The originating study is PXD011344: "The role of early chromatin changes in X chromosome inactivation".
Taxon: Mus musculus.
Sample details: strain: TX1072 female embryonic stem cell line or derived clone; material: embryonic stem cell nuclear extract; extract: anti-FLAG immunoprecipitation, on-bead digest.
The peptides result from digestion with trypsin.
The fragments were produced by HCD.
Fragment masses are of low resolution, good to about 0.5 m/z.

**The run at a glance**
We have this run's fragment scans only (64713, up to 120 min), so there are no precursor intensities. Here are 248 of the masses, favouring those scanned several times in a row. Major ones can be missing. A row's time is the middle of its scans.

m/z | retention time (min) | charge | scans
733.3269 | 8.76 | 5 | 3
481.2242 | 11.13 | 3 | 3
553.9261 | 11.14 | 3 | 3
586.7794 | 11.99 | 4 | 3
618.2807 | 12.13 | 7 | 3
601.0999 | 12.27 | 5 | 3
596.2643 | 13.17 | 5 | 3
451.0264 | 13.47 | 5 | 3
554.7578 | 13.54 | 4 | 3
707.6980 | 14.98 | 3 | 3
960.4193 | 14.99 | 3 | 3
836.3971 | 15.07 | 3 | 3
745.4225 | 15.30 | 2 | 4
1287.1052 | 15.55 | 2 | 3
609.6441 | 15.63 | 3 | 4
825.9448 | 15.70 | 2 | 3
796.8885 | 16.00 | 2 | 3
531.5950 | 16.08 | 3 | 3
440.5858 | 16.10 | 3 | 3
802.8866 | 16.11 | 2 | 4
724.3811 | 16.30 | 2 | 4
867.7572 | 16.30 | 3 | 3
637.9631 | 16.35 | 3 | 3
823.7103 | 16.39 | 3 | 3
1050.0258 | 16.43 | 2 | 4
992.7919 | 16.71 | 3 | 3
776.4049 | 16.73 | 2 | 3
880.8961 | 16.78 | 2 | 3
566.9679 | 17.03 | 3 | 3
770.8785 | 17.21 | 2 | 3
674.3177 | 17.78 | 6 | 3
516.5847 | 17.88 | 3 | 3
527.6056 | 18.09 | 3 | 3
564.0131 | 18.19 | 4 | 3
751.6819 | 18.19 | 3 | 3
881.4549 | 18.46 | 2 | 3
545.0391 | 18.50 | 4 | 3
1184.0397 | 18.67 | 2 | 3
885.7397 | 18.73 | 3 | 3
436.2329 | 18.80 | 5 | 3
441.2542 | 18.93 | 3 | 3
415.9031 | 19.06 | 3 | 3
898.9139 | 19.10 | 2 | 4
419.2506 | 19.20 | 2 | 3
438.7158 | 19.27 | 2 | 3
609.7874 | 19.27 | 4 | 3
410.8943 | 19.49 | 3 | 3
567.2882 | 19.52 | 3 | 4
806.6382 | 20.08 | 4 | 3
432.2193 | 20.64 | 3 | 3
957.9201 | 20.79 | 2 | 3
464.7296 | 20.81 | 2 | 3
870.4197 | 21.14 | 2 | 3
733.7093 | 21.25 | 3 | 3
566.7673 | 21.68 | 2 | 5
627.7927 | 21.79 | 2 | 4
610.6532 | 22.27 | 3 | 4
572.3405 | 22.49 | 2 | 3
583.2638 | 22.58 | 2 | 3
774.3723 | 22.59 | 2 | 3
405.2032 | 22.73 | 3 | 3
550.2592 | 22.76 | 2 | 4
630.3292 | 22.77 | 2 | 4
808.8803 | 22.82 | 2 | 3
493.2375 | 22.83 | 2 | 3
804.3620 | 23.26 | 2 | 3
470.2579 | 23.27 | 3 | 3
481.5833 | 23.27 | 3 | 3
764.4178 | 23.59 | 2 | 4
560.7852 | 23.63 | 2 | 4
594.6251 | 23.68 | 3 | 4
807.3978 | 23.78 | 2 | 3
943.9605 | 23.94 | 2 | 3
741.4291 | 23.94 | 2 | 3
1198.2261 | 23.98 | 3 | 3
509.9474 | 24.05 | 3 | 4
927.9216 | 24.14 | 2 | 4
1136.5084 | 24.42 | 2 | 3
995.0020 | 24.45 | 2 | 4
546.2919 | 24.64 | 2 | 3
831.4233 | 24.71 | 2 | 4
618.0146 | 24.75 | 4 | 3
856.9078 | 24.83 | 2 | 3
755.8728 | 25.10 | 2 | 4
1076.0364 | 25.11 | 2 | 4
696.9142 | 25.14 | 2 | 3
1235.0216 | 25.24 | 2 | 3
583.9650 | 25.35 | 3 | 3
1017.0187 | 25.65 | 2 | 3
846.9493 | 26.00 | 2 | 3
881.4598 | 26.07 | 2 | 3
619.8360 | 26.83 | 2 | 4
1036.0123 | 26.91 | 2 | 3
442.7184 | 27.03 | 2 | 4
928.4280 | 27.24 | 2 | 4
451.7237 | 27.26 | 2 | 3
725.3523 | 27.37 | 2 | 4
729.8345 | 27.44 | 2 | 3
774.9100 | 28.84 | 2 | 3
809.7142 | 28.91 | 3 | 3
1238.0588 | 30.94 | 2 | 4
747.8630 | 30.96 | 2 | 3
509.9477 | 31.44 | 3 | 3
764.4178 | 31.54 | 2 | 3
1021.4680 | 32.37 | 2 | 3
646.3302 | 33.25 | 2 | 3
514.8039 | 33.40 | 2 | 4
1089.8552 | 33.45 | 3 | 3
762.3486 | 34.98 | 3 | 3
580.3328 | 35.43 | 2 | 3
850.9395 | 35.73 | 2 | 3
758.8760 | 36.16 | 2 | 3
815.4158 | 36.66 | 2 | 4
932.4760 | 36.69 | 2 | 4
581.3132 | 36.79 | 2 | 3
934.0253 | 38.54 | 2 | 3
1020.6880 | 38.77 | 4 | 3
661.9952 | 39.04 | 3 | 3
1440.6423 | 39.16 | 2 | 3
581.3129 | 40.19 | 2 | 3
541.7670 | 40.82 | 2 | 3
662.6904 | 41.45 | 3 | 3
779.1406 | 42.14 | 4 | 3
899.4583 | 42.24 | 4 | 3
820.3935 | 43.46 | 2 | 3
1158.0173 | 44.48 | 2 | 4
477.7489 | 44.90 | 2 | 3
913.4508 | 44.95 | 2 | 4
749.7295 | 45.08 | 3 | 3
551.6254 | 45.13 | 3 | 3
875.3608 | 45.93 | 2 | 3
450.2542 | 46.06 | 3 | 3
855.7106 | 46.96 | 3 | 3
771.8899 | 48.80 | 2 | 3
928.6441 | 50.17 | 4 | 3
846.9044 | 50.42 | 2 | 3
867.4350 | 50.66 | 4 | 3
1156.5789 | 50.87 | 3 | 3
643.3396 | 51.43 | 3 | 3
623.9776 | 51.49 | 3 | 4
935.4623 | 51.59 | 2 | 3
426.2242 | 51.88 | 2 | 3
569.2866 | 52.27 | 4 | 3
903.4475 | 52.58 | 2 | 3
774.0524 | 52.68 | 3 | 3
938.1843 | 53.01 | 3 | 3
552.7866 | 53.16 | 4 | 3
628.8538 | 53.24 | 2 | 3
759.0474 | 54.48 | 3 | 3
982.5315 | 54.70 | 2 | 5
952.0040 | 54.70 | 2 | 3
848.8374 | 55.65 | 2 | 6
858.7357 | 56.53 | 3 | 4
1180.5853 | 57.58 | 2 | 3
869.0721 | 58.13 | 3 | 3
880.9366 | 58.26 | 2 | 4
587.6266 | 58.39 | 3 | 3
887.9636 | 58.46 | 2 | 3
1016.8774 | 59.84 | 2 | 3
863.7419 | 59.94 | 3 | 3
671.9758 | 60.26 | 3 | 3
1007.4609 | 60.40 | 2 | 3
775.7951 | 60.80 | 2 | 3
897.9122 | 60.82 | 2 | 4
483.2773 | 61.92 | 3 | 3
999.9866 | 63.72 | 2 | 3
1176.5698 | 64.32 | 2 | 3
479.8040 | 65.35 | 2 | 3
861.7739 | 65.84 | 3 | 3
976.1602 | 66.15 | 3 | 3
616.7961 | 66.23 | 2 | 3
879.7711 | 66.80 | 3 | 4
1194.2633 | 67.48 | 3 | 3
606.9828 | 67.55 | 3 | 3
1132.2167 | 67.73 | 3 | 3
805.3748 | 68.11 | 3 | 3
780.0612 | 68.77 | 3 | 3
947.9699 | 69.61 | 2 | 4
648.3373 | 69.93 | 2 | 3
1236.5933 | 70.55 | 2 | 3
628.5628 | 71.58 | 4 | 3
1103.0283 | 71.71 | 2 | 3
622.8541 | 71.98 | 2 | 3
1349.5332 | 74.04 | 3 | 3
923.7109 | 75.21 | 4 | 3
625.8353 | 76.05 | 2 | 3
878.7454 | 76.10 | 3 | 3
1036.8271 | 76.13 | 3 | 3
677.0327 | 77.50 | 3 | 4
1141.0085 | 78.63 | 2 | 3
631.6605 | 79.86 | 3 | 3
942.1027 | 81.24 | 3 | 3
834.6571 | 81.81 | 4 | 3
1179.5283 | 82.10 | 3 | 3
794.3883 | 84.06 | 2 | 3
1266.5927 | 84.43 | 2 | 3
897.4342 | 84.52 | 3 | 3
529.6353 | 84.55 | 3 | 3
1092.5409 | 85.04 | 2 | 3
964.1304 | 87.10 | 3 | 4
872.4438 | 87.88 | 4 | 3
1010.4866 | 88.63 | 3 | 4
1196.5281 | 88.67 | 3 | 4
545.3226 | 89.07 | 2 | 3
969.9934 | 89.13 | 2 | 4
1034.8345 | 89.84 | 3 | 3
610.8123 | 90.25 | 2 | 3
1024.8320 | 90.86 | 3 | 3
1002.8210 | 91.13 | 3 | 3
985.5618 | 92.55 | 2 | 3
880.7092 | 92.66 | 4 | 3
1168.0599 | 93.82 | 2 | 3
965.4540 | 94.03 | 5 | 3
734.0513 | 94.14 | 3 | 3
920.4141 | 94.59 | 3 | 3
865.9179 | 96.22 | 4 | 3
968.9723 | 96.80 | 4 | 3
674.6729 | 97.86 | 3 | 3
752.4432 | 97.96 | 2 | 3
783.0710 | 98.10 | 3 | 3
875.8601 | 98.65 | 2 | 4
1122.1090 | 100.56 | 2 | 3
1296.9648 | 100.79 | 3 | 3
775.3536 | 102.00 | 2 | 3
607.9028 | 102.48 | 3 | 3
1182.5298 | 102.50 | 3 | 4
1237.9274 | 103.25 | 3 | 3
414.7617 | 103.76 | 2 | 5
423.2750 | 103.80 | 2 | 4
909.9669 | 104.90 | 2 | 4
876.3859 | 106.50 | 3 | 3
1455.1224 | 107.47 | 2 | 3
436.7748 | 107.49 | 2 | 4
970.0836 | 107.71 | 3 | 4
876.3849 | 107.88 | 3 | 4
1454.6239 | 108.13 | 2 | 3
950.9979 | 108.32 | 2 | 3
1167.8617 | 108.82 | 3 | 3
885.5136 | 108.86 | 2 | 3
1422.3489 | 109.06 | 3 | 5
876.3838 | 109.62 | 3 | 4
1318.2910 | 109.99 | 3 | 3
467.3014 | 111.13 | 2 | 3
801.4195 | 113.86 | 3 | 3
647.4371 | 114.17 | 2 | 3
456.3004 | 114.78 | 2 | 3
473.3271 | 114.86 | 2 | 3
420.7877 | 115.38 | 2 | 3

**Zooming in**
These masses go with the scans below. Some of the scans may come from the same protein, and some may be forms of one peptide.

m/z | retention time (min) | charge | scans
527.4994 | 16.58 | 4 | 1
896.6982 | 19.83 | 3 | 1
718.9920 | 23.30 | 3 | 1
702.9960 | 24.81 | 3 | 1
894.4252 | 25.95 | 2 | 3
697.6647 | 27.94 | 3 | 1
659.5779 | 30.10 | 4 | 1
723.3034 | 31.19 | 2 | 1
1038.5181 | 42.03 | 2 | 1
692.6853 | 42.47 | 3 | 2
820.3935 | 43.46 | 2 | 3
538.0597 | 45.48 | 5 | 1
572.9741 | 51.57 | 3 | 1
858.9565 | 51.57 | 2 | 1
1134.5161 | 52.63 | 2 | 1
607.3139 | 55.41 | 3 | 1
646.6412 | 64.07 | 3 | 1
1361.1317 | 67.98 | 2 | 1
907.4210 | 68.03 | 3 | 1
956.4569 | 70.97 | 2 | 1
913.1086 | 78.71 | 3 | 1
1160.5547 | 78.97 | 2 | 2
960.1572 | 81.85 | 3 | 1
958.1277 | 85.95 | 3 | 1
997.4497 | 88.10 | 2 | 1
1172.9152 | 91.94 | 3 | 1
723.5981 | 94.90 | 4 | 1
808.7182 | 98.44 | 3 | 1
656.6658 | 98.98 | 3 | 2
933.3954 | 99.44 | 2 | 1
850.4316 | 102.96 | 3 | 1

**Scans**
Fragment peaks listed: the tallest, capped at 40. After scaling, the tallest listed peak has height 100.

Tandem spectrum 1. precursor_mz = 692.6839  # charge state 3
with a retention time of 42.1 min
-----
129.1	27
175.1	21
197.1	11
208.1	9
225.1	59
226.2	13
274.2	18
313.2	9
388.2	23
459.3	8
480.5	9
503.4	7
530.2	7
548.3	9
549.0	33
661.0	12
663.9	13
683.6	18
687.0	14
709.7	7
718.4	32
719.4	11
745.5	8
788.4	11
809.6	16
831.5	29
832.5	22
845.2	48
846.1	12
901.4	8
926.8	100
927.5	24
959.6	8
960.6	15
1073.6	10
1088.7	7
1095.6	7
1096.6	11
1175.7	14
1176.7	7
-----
Labelled peaks:
175.1	y(1)
197.1	a(2)
208.1	b(2)-NH3
225.1	b(2)
388.2	b(3)
459.3	b(4)
480.5	y(8)^2+
503.4	y(4)
530.2	b(5)
663.9	y(17)^3+
687.0	p-H2O^3+
709.7	y(12)^2+
718.4	y(6)
719.4	y(6) 13C
788.4	b(7)
809.6	y(14)^2+
831.5	y(7)
845.2	y(15)^2+
901.4	b(8)
926.8	y(16)^2+
959.6	y(8)
1088.7	y(9)
1175.7	y(10)
1176.7	y(10) 13C
Possible sequences:
1. SHYAAEEISEKLSQLQSR (99%)
Source protein: Spectrin beta chain (Sptbn2, Q68FG2)

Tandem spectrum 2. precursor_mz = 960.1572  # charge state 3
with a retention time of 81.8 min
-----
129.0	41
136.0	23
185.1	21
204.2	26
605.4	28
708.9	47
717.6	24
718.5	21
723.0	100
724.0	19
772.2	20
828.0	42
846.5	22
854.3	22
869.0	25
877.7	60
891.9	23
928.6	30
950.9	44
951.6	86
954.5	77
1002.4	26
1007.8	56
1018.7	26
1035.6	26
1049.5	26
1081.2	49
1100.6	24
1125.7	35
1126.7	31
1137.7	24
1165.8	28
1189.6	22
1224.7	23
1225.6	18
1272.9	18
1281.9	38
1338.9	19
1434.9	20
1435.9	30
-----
Labelled peaks:
129.0	a(1) or y(1)-H2O
136.0	Y immonium
204.2	y(2)
605.4	y(7)
723.0	b(11)^2+
828.0	b(13)^2+
877.7	b(14)^2+
950.9	b(15)^2+
954.5	p-H2O^3+
1007.8	b(16)^2+
1049.5	b(8)
1081.2	b(17)^2+
1125.7	y(11)
1126.7	y(11) 13C
1137.7	b(18)^2+
1224.7	y(12)
1225.6	y(12) 13C
1272.9	b(22)-H2O^2+
1281.9	b(22)^2+
1434.9	y(14)
Possible sequences:
1. RKENGWYDEEHPLVFLFLGSSGIGK (90%)
Source protein: Mitochondrial disaggregase (Clpb, Q60649)

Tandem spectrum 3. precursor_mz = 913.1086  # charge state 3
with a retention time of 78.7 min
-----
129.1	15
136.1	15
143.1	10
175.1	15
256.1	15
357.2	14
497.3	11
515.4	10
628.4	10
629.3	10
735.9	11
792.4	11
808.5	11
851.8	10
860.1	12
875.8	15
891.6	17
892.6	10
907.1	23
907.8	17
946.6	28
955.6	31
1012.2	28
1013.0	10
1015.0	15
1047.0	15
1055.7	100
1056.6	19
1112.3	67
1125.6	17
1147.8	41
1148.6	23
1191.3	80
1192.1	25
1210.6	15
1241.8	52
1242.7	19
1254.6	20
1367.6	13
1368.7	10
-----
Labelled peaks:
136.1	Y immonium
143.1	b(2)
175.1	y(1)
256.1	b(3)
357.2	b(4)
497.3	b(6)-H2O
515.4	b(6)
628.4	b(7)
792.4	y(6)
891.6	y(14)^2+
946.6	y(15)-H2O^2+
955.6	y(15)^2+
1012.2	y(16)^2+
1015.0	b(19)-H2O^2+
1055.7	y(17)^2+
1112.3	y(18)^2+
1125.6	y(9)
1147.8	y(19)^2+
1191.3	y(20)^2+
1241.8	y(21)^2+
1254.6	y(10)
1367.6	y(11)
1368.7	y(11) 13C
Possible sequences:
1. AALTSALSIQNYHLECTETQAWMR (99%)
Source protein: Spectrin beta chain (Sptbn2, Q68FG2)

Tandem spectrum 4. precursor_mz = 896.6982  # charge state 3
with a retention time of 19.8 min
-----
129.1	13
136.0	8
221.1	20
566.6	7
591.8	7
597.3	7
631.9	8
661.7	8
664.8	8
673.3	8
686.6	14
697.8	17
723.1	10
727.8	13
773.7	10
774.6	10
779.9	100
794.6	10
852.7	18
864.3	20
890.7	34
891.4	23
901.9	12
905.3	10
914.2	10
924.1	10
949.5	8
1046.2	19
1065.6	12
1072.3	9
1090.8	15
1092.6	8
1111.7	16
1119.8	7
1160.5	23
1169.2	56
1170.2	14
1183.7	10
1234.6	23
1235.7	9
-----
Labelled peaks:
129.1	a(2)
221.1	y(2)
664.8	b(13)^2+
697.8	y(18)^3+ or b(19)^3+
779.9	b(21)^3+
852.7	b(23)^3+
890.7	p-H2O^3+
924.1	b(17)^2+
1046.2	b(19)^2+ or y(18)^2+
1111.7	b(20)^2+
1169.2	b(21)^2+
1234.6	b(22)^2+
Possible sequences:
1. GVGDLRESKVN(+0.98)GDDHHEEDMDMSD (40%)
2. GVGDLR(+0.98)ESKVNGDDHHEEDMDMSD (5%)
Same sequence; the site is what is uncertain.
Source protein: Serine and arginine-rich splicing factor 11 (Srsf11, E9Q6E5), if the peptide is right

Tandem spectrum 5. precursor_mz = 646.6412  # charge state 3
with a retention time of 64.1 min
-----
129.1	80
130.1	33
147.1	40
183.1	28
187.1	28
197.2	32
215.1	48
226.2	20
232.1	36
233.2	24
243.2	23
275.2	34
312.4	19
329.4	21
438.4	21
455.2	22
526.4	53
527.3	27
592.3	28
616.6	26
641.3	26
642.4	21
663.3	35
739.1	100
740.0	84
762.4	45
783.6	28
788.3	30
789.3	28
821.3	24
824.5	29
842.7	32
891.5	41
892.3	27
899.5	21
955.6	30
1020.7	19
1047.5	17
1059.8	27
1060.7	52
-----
Labelled peaks:
129.1	y(1)-H2O
147.1	y(1)
187.1	y(3)^2+
197.2	a(2)
243.2	y(2)-NH3
329.4	y(5)^2+
438.4	y(7)^2+
455.2	b(4)
592.3	b(5)
641.3	b(12)^2+
663.3	b(6)
762.4	b(7)
783.6	b(14)^2+
891.5	b(8)
1047.5	y(9)
Possible sequences:
1. (-17.03)-QLTEHAVEGDCDFHILK (99%)
Source protein: Alpha-2-HS-glycoprotein (Ahsg, P29699)

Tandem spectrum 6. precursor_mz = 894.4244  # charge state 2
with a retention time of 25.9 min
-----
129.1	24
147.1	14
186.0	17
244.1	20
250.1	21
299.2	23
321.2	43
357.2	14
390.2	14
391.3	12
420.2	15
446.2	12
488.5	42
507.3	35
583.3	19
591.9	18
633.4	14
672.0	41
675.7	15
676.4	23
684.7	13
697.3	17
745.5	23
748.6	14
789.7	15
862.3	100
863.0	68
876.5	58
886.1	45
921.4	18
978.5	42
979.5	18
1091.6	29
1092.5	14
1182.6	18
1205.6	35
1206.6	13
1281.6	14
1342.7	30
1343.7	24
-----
Labelled peaks:
129.1	y(1)-H2O
147.1	y(1)
186.0	b(2)
250.1	y(2)
299.2	b(3)
321.2	y(3)
420.2	y(4)
446.2	b(4)
507.3	y(5)
583.3	b(5)
591.9	b(11)^2+
672.0	y(13)^2+
697.3	b(6)
745.5	y(14)^2+
921.4	y(9)
978.5	y(10)
979.5	y(10) 13C
1091.6	y(11)
1092.5	y(11) 13C
1182.6	b(11)
1205.6	y(12)
1206.6	y(12) 13C
1281.6	b(12)
1342.7	y(13)
1343.7	y(13) 13C
Possible sequences:
1. ANLM(+15.99)HNLGGEEVSVACK (99%)
Source protein: Alpha-2-HS-glycoprotein (Ahsg, P29699)

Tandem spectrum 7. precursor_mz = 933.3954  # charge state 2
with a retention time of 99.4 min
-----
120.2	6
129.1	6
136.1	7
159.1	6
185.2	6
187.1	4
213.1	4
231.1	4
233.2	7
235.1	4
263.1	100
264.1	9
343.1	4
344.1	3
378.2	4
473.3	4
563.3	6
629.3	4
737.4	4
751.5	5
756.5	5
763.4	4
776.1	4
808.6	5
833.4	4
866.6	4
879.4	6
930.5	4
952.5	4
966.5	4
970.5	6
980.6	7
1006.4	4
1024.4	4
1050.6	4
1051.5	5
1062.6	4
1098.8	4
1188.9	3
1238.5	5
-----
Labelled peaks:
136.1	Y immonium
233.2	a(2)
263.1	y(2)
378.2	y(3)
473.3	b(4)-H2O
751.5	b(6)-H2O
879.4	y(8)-NH3
952.5	b(8)-H2O
970.5	b(8)
1024.4	b(9)-NH3
Possible sequences:
1. FITEYDNSAQDFGDPF (60%)
Source protein: Periphilin 1 (Pphln1, G3X959), if the peptide is right

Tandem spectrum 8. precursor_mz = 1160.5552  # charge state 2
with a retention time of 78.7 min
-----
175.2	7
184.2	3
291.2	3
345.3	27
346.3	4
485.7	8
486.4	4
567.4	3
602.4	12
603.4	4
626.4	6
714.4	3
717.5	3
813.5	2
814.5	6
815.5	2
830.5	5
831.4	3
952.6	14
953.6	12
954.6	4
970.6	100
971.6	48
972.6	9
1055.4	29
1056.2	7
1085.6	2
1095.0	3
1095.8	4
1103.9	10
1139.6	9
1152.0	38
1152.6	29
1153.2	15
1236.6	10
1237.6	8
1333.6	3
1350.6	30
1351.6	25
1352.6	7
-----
Labelled peaks:
175.2	y(1)
184.2	a(2)
291.2	b(3)-H2O
345.3	y(3)
567.4	b(6)-NH3
602.4	y(6)
603.4	y(6) 13C
714.4	b(7)-NH3
717.5	y(7)
813.5	b(8)-NH3
830.5	b(8)
831.4	b(8) 13C
952.6	y(9)-H2O
970.6	y(9)
971.6	y(9) 13C
1055.4	y(19)^2+
1085.6	y(10)
1103.9	y(20)^2+
1152.0	p-H2O^2+
1333.6	b(12)-NH3
1350.6	b(12)
1351.6	b(12) 13C
Possible sequences:
1. NPPGFAFVEFEDPRDAADAVR (90%)
Source protein: Serine/arginine-rich splicing factor 3 (Srsf3, P84104)

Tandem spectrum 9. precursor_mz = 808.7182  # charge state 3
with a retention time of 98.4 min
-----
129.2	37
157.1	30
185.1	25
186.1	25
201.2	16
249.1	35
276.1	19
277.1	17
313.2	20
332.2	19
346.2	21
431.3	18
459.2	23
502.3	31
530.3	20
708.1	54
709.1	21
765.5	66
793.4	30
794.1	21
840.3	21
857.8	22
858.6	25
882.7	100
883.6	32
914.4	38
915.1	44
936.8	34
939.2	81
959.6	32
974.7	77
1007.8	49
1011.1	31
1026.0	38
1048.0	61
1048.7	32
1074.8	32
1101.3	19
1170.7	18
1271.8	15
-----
Labelled peaks:
129.2	y(1)-H2O
249.1	a(2)
276.1	y(2)
346.2	b(3)-H2O
459.2	b(4)-H2O
502.3	y(4)
530.3	b(5)-H2O
765.5	y(12)^2+
882.7	y(14)^2+
939.2	y(15)^2+
974.7	y(16)^2+
1074.8	y(18)^2+ or b(18)^2+
1170.7	y(9)
Possible sequences:
1. EFSLAIFSPDFDRSYFPEEK (90%)
Source protein: HAUS augmin-like complex, subunit 6 (Haus6, Q6NV99)

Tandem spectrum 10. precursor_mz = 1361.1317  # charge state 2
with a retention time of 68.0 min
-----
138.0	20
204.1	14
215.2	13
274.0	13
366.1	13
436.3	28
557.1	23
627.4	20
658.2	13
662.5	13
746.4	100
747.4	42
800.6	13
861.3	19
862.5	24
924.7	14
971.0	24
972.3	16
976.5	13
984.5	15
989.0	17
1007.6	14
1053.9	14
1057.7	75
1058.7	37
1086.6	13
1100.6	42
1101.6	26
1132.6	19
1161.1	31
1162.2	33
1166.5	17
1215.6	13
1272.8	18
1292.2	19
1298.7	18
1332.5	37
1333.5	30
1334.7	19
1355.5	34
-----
Labelled peaks:
436.3	y(4)
627.4	b(6)
746.4	y(7)
747.4	y(7) 13C
861.3	y(8)
972.3	b(9)-NH3
1161.1	y(21)^2+
1332.5	y(12)
1333.5	y(12) 13C
Possible sequences:
1. AAQENLNTFGLQTPENMDPNVSDSK selected as M+1 (90%)
Source protein: Probable JmjC domain-containing histone demethylation protein 2C (Jmjd1c, Q69ZK6)

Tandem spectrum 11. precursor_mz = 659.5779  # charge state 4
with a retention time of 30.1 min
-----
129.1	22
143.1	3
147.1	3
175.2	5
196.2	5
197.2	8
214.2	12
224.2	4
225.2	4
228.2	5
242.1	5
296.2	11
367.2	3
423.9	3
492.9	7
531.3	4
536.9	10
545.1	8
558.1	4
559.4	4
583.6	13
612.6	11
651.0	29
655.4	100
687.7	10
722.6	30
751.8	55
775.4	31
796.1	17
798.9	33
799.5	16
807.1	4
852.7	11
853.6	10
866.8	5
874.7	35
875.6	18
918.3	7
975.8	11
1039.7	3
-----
Labelled peaks:
175.2	y(1)
214.2	a(2)
224.2	b(2)-H2O
225.2	b(2)-NH3
242.1	b(2)
296.2	b(3)-NH3
367.2	b(4)-NH3
423.9	y(7)^2+
492.9	y(12)^3+
531.3	y(13)^3+
536.9	y(9)^2+
612.6	y(15)^3+
651.0	y(16)^3+
655.4	p-H2O^4+
722.6	y(18)^3+
751.8	y(19)^3+
775.4	y(20)^3+
796.1	y(13)^2+
798.9	y(21)^3+
852.7	y(14)^2+
918.3	y(15)^2+
975.8	y(16)^2+ or y(8)
1039.7	y(17)^2+
Possible sequences:
1. QLAASSQDMIDHEHPESTRLTIR (99%)
Source protein: Spectrin beta chain (Sptbn2, Q68FG2)

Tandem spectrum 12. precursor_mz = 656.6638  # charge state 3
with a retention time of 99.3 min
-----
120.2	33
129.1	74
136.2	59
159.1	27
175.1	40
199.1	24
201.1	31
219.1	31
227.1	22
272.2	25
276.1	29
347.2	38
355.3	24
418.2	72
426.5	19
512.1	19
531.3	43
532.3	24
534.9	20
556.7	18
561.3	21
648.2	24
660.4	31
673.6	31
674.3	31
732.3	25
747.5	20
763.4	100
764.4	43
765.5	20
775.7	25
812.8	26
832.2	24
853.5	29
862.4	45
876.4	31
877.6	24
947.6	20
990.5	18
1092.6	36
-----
Labelled peaks:
136.2	Y immonium
175.1	y(1)
272.2	b(3)
276.1	y(2)
347.2	y(3)
418.2	y(4)
531.3	y(5)
660.4	y(6)
763.4	y(7)
764.4	y(7) 13C
775.7	b(14)^2+
876.4	y(8)
947.6	y(9)
1092.6	b(10)
Possible sequences:
1. VATLEQSYEALCELAATR (99%)
Source protein: Spectrin beta chain (Sptbn2, Q68FG2)

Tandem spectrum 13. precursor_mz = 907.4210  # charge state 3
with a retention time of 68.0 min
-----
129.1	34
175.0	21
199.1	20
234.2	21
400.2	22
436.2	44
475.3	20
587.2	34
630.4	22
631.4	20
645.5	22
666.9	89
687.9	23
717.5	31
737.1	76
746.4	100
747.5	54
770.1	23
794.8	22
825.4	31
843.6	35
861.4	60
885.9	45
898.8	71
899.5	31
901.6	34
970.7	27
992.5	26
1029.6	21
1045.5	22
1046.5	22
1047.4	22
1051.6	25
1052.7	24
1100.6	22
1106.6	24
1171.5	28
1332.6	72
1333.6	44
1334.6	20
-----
Labelled peaks:
129.1	y(1)-H2O
175.0	y(3)^2+
234.2	y(2)
400.2	b(4)
436.2	y(4)
666.9	y(12)^2+
717.5	y(13)^2+
746.4	y(7)
747.5	y(7) 13C
825.4	b(8)-NH3
861.4	y(8)
901.6	p-H2O^3+
992.5	y(9)
1029.6	b(10)-NH3
1106.6	y(10)
1332.6	y(12)
1333.6	y(12) 13C
Possible sequences:
1. AAQENLNTFGLQTPENMDPNVSDSK (99%)
Source protein: Probable JmjC domain-containing histone demethylation protein 2C (Jmjd1c, Q69ZK6)

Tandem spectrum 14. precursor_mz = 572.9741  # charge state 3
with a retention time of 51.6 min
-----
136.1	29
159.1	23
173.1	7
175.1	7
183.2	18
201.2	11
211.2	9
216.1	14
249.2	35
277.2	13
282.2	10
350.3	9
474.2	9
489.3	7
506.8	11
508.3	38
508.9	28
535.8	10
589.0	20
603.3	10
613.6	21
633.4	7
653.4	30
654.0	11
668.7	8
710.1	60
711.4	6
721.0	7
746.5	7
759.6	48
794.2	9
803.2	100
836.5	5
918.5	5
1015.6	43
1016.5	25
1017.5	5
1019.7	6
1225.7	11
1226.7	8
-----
Labelled peaks:
136.1	Y immonium
159.1	W immonium
175.1	y(1)
249.2	a(2)
277.2	b(2)
474.2	b(4)-H2O
489.3	y(3)
508.3	y(9)^2+
613.6	y(11)^2+
633.4	y(5)
721.0	y(13)^2+
746.5	y(6)
918.5	y(8)
1015.6	y(9)
1016.5	y(9) 13C
1225.7	y(11)
1226.7	y(11) 13C
Possible sequences:
1. YLSQPLPGDLGSWKR (99%)
Source protein: Isoform 2 of Pleckstrin homology domain-containing family A member 7 (Plekha7, Q3UIL6-2) (or a close relative)

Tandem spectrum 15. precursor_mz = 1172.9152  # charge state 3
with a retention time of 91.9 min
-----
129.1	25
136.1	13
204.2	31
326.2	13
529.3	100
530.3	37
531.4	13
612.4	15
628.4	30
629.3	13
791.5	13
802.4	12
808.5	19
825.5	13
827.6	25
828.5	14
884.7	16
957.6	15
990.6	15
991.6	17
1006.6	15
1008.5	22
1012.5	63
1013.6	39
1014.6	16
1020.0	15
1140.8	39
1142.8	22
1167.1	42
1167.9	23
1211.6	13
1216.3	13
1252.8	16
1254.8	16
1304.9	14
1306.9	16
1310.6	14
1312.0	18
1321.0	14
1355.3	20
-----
Labelled peaks:
129.1	y(1)-H2O
136.1	Y immonium
204.2	y(2)
529.3	y(5)
530.3	y(5) 13C
628.4	y(6)
629.3	y(6) 13C
808.5	b(8)
827.6	b(15)^2+
957.6	b(17)^2+
991.6	b(10)-NH3
1008.5	b(10)
1012.5	y(10)
1013.6	y(10) 13C
1140.8	y(11)
1252.8	b(22)^2+
1254.8	y(22)^2+
Possible sequences:
1. AVQADDAHTVWDTQDLFIDYAKPSSLVPLDGK selected as M+1 (70%)
2. AVQADDAHTVWDTQ(+0.98)DLFIDYAKPSSLVPLDGK (15%)
A deamidated peptide is hard to tell from a heavier isotope of the unmodified one.
Source protein: HAUS augmin-like complex, subunit 6 (Haus6, Q6NV99), if the peptide is right

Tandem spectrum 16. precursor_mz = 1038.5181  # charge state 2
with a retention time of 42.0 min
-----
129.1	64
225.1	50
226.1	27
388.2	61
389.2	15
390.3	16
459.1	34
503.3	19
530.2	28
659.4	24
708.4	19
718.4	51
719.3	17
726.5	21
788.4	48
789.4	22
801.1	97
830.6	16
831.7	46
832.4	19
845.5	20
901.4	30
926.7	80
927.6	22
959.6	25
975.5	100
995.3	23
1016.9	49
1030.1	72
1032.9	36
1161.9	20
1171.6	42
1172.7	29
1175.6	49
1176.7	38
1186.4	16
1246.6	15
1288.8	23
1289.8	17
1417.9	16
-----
The same neutral mass as scan 1, at another charge and at about the same time. Shared peaks include that scan's b(7), b(8), y(4), y(6), y(7), y(8), y(10) and y(16)^2+.
Labelled peaks:
225.1	b(2)
388.2	b(3)
389.2	b(3) 13C
390.3	y(3)
459.1	b(4)
503.3	y(4)
530.2	b(5)
659.4	b(6)
718.4	y(6)
719.3	y(6) 13C
788.4	b(7)
789.4	b(7) 13C
831.7	y(7)
901.4	b(8)
926.7	y(16)^2+
959.6	y(8)
995.3	y(17)^2+
1175.6	y(10)
1176.7	y(10) 13C
1288.8	y(11)
1289.8	y(11) 13C
1417.9	y(12)
Possible sequences:
1. SHYAAEEISEKLSQLQSR (99%)
Source protein: Spectrin beta chain (Sptbn2, Q68FG2)

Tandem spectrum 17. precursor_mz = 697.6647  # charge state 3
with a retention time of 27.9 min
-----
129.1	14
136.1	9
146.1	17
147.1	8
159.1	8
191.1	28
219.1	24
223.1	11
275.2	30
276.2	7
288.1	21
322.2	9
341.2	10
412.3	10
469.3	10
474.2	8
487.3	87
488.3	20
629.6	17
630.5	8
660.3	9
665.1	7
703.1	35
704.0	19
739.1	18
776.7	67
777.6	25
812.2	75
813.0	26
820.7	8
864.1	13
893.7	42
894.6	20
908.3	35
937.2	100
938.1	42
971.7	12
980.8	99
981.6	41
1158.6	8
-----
Labelled peaks:
129.1	y(1)-H2O
136.1	Y immonium
191.1	a(2)
219.1	b(2)
275.2	y(2)
288.1	b(3)-H2O
412.3	y(3)
469.3	b(4)
629.6	y(10)^2+
703.1	y(11)^2+
776.7	y(12)^2+
812.2	y(13)^2+
893.7	y(14)^2+
937.2	y(15)^2+
971.7	y(16)-H2O^2+
980.8	y(16)^2+
1158.6	y(9)
Possible sequences:
1. MSSYAFFVQTCREEHKK (99%)
Source protein: High mobility group protein B1 (Hmgb1, P63158) (or a close relative)

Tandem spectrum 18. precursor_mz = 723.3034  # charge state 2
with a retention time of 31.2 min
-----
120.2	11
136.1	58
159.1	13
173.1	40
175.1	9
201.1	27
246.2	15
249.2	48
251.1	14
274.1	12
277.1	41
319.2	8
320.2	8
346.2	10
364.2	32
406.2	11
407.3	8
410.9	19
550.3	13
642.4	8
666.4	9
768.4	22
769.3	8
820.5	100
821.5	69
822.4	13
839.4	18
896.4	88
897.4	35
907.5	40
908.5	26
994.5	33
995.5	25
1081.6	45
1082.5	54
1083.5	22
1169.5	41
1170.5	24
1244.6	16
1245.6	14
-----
Labelled peaks:
159.1	W immonium
249.2	a(2)
277.1	b(2)
346.2	b(3)-H2O
364.2	b(3)
406.2	y(4)
550.3	b(4) or y(6)
768.4	y(8)
769.3	y(8) 13C
839.4	y(9)
896.4	y(10)
897.4	y(10) 13C
1082.5	y(11)
1083.5	y(11) 13C
1169.5	y(12)
1170.5	y(12) 13C
Possible sequences:
1. FESWGACDGSTGTK (99%)
Source protein: Midkine (Mdk, P12025)

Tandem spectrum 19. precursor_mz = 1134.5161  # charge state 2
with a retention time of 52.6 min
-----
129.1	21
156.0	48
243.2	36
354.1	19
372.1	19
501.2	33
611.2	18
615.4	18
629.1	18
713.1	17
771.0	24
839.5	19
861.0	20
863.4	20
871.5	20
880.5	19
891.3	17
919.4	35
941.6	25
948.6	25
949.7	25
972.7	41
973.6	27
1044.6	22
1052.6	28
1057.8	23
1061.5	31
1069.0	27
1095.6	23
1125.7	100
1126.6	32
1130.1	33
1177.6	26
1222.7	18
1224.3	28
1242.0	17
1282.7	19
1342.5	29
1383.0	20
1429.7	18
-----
Labelled peaks:
129.1	a(1)
156.0	y(1)
243.2	y(2)
354.1	y(3)-H2O
372.1	y(3)
501.2	y(4)
611.2	y(5)-H2O
629.1	y(5)
839.5	y(7)
948.6	b(9)
1095.6	b(10)
1125.7	p-H2O^2+
1222.7	b(12)-NH3
1342.5	b(13)
1429.7	b(14)
Possible sequences:
1. RALASNTSFFSGCSPIQEESH (90%)
Source protein: Chromosome-associated kinesin KIF4 (Kif4, P33174)

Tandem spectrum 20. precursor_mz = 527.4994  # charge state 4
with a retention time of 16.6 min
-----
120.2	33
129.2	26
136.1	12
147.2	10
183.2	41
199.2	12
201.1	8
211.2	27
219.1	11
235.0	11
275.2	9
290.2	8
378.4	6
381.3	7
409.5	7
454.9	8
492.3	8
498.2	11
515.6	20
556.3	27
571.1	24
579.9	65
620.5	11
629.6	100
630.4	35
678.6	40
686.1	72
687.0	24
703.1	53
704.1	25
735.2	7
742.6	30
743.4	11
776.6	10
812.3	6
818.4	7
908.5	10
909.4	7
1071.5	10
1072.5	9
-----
Against scan 17, this peptide measures about 16.00 Da heavier. Shared peaks include that scan's y(2), y(10)^2+, y(12)^2+ and y(13)^2+. Shifted by that mass: scan 17's b(2) to 235.0.
Labelled peaks:
120.2	F immonium
129.2	y(1)-H2O
136.1	Y immonium
147.2	y(1)
235.0	b(2)
275.2	y(2)
515.6	y(8)^2+
556.3	b(5)
579.9	y(9)^2+
620.5	y(10)-H2O^2+
629.6	y(10)^2+
703.1	y(11)^2+ or b(6)
776.6	y(12)^2+
812.3	y(13)^2+
Possible sequences:
1. M(+15.99)SSYAFFVQTCREEHKK (99%)
Source protein: High mobility group protein B1 (Hmgb1, P63158) (or a close relative)

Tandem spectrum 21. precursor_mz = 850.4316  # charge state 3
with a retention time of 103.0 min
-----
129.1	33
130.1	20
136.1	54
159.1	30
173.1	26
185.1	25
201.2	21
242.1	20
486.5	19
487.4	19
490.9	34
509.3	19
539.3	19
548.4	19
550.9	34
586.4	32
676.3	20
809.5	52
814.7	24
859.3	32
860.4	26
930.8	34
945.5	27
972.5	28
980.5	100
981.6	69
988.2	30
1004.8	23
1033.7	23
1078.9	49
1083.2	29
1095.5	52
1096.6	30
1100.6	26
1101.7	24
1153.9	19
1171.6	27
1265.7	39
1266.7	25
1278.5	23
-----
Labelled peaks:
129.1	y(1)-H2O
136.1	Y immonium
159.1	W immonium
490.9	y(10)^2+
509.3	y(5)
539.3	y(11)-H2O^2+
548.4	y(11)^2+ or b(4)-NH3
550.9	b(8)^2+
586.4	b(9)^2+
859.3	b(6)
972.5	b(7)
980.5	y(10)
981.6	y(10) 13C
1095.5	y(11)
1096.6	y(11) 13C
1100.6	b(8)
1171.6	b(9)
1265.7	y(13)
Possible sequences:
1. QHLWMYLQALGLDPSSSITFGGK (90%)
Source protein: HAUS augmin-like complex, subunit 6 (Haus6, Q6NV99)

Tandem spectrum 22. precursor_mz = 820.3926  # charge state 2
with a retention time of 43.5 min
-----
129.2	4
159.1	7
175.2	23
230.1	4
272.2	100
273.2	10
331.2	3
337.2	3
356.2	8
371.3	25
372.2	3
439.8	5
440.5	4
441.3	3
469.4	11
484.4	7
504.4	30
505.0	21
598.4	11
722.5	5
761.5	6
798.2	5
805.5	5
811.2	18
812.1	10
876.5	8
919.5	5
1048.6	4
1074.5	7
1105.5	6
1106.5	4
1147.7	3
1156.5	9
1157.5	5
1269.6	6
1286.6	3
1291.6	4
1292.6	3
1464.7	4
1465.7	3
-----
Labelled peaks: none made
Possible sequences: unknown

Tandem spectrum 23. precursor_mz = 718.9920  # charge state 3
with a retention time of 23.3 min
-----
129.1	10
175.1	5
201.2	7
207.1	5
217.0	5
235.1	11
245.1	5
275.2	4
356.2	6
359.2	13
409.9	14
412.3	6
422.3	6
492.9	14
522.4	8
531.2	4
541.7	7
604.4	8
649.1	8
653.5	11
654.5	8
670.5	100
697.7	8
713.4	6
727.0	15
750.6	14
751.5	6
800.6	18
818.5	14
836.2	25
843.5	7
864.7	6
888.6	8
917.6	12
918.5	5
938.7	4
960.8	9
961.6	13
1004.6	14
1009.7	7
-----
Compared with scan 20, the neutral mass is about 47.99 Da heavier. The peaks in common include that scan's b(2) and y(2). Moved by the same mass, divided by the ion's charge: scan 20's y(12)^2+ to 800.6, y(13)^2+ to 836.2.
Labelled peaks:
129.1	y(1)-H2O
235.1	b(2)
275.2	y(2)
412.3	y(3)
653.5	y(10)^2+ or y(5)-NH3
670.5	y(5)
713.4	p-H2O^3+
727.0	y(11)^2+
800.6	y(12)^2+
836.2	y(13)^2+
917.6	y(14)^2+
960.8	y(15)^2+
1004.6	y(16)^2+
Possible sequences:
1. M(+15.99)SSYAFFVQTC(+47.98)REEHKK (80%)
Source protein: High mobility group protein B1 (Hmgb1, P63158) (or a close relative), if the peptide is right

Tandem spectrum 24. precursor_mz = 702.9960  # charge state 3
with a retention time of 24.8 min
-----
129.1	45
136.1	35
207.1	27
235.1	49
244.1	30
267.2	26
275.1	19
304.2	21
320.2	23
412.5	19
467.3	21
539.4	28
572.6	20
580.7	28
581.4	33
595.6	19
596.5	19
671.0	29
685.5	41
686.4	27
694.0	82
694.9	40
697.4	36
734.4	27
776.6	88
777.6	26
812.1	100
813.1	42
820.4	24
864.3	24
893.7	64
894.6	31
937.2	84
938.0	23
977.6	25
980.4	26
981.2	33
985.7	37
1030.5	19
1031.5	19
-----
The same neutral mass as scan 20, in a different charge state, but 8 min later. The peaks in common include that scan's b(2), y(2), y(12)^2+ and y(13)^2+.
Labelled peaks:
129.1	y(1)-H2O
136.1	Y immonium
207.1	a(2)
235.1	b(2)
275.1	y(2)
304.2	b(3)-H2O
412.5	y(3)
467.3	b(4)-H2O
539.4	b(9)^2+
697.4	p-H2O^3+
776.6	y(12)^2+
812.1	y(13)^2+
893.7	y(14)^2+
937.2	y(15)^2+
980.4	y(16)^2+
981.2	b(16)^2+
1030.5	y(8)
Possible sequences:
1. M(+15.99)SSYAFFVQTCREEHKK (99%)
Source protein: High mobility group protein B1 (Hmgb1, P63158) (or a close relative)

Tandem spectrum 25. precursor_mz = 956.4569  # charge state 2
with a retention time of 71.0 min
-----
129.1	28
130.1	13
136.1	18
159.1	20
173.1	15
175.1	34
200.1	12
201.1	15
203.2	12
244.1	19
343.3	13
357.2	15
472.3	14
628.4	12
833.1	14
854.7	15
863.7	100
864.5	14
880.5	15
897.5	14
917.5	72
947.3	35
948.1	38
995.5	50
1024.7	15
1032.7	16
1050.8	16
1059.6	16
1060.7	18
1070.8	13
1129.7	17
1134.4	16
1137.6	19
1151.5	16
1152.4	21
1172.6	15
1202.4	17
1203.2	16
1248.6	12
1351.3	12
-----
Labelled peaks:
159.1	a(2)
175.1	y(1)
343.3	b(3)
472.3	b(4)-H2O or y(4)
854.7	y(15)-H2O^2+
863.7	y(15)^2+
880.5	b(8)
917.5	y(8)
947.3	p-H2O^2+
995.5	b(9)
1032.7	y(9)
1248.6	y(11)
Possible sequences:
1. ADRFSSCIDMGQELLAR (90%)
Source protein: Spectrin beta chain (Sptbn2, Q68FG2)

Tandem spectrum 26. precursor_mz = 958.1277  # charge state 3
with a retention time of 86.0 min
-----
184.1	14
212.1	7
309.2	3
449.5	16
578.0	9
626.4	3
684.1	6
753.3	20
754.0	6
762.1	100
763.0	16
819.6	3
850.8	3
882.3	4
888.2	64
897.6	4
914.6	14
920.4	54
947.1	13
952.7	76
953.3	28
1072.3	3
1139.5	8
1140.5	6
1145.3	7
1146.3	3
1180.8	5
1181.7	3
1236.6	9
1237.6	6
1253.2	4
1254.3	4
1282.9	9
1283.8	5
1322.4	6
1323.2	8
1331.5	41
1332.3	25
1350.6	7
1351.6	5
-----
Labelled peaks:
184.1	a(2)
212.1	b(2)
309.2	b(3)
449.5	y(8)^2+
578.0	y(11)^2+
753.3	y(14)-H2O^2+ or y(14)-NH3^2+
762.1	y(14)^2+
819.6	y(15)^2+
888.2	y(24)^3+
897.6	y(8)
920.4	y(25)^3+
1145.3	y(20)^2+
1180.8	y(21)^2+
1254.3	y(22)^2+
1282.9	y(23)^2+
1331.5	y(24)^2+
1350.6	b(12)
1351.6	b(12) 13C
Possible sequences:
1. NPPGFAFVEFEDPRDAADAVRELD(-18.01)GR (20%)
2. NPPGFAFVEFEDPRDAADAVRE(-18.01)LDGR (15%)
Same sequence; the site is what is uncertain.
Source protein: Serine/arginine-rich splicing factor 3 (Srsf3, P84104), if the peptide is right

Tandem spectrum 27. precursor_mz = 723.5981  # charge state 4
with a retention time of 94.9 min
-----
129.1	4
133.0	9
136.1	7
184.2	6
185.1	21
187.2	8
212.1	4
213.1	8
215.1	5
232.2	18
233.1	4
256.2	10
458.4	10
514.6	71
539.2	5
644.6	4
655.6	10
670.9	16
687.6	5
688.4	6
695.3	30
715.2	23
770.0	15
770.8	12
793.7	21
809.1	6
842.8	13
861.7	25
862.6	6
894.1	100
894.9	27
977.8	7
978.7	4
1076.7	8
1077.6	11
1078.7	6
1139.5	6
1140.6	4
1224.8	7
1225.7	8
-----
Labelled peaks:
184.2	b(4)^2+
185.1	a(2)
213.1	b(2)
215.1	y(2)-NH3
232.2	y(2)
458.4	y(8)^2+
514.6	y(14)^3+
770.0	y(20)^3+
793.7	y(21)^3+
842.8	y(22)^3+
861.7	y(23)^3+
894.1	y(24)^3+
Possible sequences:
1. N(+0.98)PPGFAFVEFEDPRDAADAVRELDGR (55%)
2. NPPGFAFVEFEDPRDAADAVRELDGR selected as M+1 (25%)
A deamidated peptide is hard to tell from a heavier isotope of the unmodified one.
Source protein: Serine/arginine-rich splicing factor 3 (Srsf3, P84104), if the peptide is right

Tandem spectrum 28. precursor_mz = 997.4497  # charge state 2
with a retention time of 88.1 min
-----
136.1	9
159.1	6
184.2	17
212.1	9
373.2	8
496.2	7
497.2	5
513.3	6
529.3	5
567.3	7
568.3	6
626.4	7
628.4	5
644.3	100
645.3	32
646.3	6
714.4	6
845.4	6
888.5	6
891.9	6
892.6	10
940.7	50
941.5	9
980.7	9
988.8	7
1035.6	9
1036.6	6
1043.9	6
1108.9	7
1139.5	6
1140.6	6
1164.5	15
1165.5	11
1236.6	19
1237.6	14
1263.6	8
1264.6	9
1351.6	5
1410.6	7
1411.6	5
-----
Relative to scan 8, the neutral mass is about 326.21 Da lighter. Shifted by that mass, divided by the ion's charge: that scan's y(9) to 644.3 (y(6) here), y(19)^2+ to 891.9 (y(16)^2+ here), y(20)^2+ to 940.7 (y(17)^2+ here).
Labelled peaks:
184.2	a(2)
212.1	b(2)
373.2	y(4)-H2O
496.2	b(5)-NH3
513.3	b(5)
529.3	y(5)-H2O
567.3	b(6)-NH3
626.4	y(6)-H2O
644.3	y(6)
645.3	y(6) 13C
714.4	b(7)-NH3
888.5	y(8)
891.9	y(16)^2+
940.7	y(17)^2+
1035.6	y(9)
1036.6	y(9) 13C
1164.5	y(10)
1165.5	y(10) 13C
1263.6	y(11)
1410.6	y(12)
1411.6	y(12) 13C
Possible sequences:
1. NPPGFAFVEFEDPRDAAD (99%)
Source protein: Serine/arginine-rich splicing factor 3 (Srsf3, P84104)

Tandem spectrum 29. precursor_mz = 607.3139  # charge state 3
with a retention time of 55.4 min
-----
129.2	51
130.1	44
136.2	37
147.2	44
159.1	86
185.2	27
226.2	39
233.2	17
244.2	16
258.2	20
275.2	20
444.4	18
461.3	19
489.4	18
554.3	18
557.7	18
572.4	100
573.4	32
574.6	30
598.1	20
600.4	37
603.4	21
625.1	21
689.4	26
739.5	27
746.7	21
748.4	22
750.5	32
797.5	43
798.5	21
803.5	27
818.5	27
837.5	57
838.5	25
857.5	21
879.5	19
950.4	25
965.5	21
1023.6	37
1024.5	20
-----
Labelled peaks:
129.2	y(1)-H2O
147.2	y(1)
159.1	W immonium
226.2	b(2)-H2O
244.2	b(2)
258.2	y(2)-NH3
275.2	y(2)
554.3	b(6)-H2O
572.4	b(6)
573.4	b(6) 13C
625.1	y(10)^2+
750.5	y(6)
797.5	b(8)
798.5	b(8) 13C
837.5	y(7)
838.5	y(7) 13C
965.5	b(9)-H2O
1023.6	y(8)
1024.5	y(8) 13C
Possible sequences:
1. KDASGLPQWSSQFLQK (90%)
Source protein: Abasic site processing protein HMCES (Hmces, Q8R1M0)

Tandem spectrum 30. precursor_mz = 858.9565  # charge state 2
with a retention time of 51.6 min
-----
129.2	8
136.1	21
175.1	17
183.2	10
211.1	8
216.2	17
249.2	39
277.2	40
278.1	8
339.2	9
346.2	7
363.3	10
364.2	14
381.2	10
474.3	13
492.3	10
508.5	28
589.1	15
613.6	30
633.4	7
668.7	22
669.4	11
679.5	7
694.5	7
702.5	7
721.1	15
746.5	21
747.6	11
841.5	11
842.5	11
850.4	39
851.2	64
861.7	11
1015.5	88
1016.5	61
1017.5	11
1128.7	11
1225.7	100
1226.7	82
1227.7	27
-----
Same neutral mass as scan 14, at another charge and at about the same time. The peaks in common include that scan's y(1), y(5), y(6), y(9), y(9)^2+, y(11), y(11)^2+ and y(13)^2+.
Labelled peaks:
175.1	y(1)
249.2	a(2)
277.2	b(2)
346.2	b(3)-H2O
364.2	b(3)
474.3	b(4)-H2O
492.3	b(4)
508.5	y(9)^2+
613.6	y(11)^2+
633.4	y(5)
702.5	b(6)
721.1	y(13)^2+
746.5	y(6)
747.6	y(6) 13C
850.4	p-H2O^2+
861.7	y(7)
1015.5	y(9)
1016.5	y(9) 13C
1128.7	y(10)
1225.7	y(11)
1226.7	y(11) 13C
Possible sequences:
1. YLSQPLPGDLGSWKR (99%)
Source protein: Isoform 2 of Pleckstrin homology domain-containing family A member 7 (Plekha7, Q3UIL6-2) (or a close relative)

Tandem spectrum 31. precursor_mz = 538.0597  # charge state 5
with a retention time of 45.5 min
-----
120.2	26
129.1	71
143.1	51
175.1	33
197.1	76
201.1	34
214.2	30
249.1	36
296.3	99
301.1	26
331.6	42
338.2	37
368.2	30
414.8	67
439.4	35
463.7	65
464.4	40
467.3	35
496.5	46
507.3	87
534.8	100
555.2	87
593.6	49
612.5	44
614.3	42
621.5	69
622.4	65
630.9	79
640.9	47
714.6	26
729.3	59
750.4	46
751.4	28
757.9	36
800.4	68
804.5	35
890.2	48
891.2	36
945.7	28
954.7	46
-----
Labelled peaks:
120.2	F immonium
175.1	y(1)
214.2	a(2)
507.3	y(4)
534.8	p-H2O^5+
714.6	b(13)-H2O^2+
750.4	y(6)
751.4	y(6) 13C
890.2	y(15)^2+
945.7	y(16)-H2O^2+
954.7	y(16)^2+
Possible sequences:
1. QLTEHAVEGDCDFHILKQDGQFR (90%)
Source protein: Alpha-2-HS-glycoprotein (Ahsg, P29699)

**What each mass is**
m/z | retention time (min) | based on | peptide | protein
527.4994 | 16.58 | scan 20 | M(+15.99)SSYAFFVQTCREEHKK | Hmgb1 (or a close relative)
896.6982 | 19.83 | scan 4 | GVGDLRESKVN(+0.98)GDDHHEEDMDMSD (only a guess) | Srsf11, if the peptide is right
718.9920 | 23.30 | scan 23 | M(+15.99)SSYAFFVQTC(+47.98)REEHKK (uncertain) | Hmgb1 (or a close relative), if the peptide is right
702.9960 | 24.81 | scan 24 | M(+15.99)SSYAFFVQTCREEHKK | Hmgb1 (or a close relative)
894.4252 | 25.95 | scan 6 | ANLM(+15.99)HNLGGEEVSVACK | Ahsg
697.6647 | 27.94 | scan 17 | MSSYAFFVQTCREEHKK | Hmgb1 (or a close relative)
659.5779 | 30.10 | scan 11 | QLAASSQDMIDHEHPESTRLTIR | Sptbn2
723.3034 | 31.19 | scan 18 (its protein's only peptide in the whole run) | FESWGACDGSTGTK | Mdk (rests on one peptide)
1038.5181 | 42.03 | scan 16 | SHYAAEEISEKLSQLQSR | Sptbn2
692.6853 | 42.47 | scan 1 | SHYAAEEISEKLSQLQSR | Sptbn2
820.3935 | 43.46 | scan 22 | unknown | -
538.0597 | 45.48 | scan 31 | QLTEHAVEGDCDFHILKQDGQFR | Ahsg
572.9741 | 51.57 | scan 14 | YLSQPLPGDLGSWKR | Plekha7 (or a close relative)
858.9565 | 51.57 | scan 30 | YLSQPLPGDLGSWKR | Plekha7 (or a close relative)
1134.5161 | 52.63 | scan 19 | RALASNTSFFSGCSPIQEESH | Kif4
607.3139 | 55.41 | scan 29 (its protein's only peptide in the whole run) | KDASGLPQWSSQFLQK | Hmces (rests on one peptide)
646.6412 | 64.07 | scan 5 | (-17.03)-QLTEHAVEGDCDFHILK | Ahsg
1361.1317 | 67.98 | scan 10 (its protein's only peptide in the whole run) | AAQENLNTFGLQTPENMDPNVSDSK selected as M+1 | Jmjd1c (rests on one peptide)
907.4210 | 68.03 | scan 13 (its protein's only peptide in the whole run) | AAQENLNTFGLQTPENMDPNVSDSK | Jmjd1c (rests on one peptide)
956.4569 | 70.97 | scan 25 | ADRFSSCIDMGQELLAR | Sptbn2
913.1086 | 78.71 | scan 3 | AALTSALSIQNYHLECTETQAWMR | Sptbn2
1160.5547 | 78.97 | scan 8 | NPPGFAFVEFEDPRDAADAVR | Srsf3
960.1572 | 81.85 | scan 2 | RKENGWYDEEHPLVFLFLGSSGIGK | Clpb
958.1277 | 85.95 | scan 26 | NPPGFAFVEFEDPRDAADAVRELD(-18.01)GR (only a guess) | Srsf3, if the peptide is right
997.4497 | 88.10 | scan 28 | NPPGFAFVEFEDPRDAAD | Srsf3
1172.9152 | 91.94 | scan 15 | AVQADDAHTVWDTQDLFIDYAKPSSLVPLDGK selected as M+1 (uncertain) | Haus6, if the peptide is right
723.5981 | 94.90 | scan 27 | N(+0.98)PPGFAFVEFEDPRDAADAVRELDGR (uncertain) | Srsf3, if the peptide is right
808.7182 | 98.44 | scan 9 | EFSLAIFSPDFDRSYFPEEK | Haus6
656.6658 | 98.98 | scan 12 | VATLEQSYEALCELAATR | Sptbn2
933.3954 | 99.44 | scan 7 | FITEYDNSAQDFGDPF (uncertain) | Pphln1, if the peptide is right
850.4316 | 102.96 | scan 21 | QHLWMYLQALGLDPSSSITFGGK | Haus6

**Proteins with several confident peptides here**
- Scans 1, 3, 11, 12, 16 and 25: 5 peptides of Spectrin beta chain (Sptbn2, Q68FG2). These scans cover residues 616-633, 952-975, 1646-1668 and 1960-1994 of its 2388 residues.
- Scans 5, 6 and 31: 3 peptides of Alpha-2-HS-glycoprotein (Ahsg, P29699). These scans cover residues 104-126 and 232-248 of its 345 residues.
- Scans 8 and 28: 2 peptides of Serine/arginine-rich splicing factor 3 (Srsf3, P84104). These scans cover residues 44-64 of its 164 residues. Scans 26 and 27 may belong here too.
- Scans 9 and 21: 2 peptides of HAUS augmin-like complex, subunit 6 (Haus6, Q6NV99). These scans cover residues 12-34 and 631-650 of its 933 residues. Scan 15 may belong here too.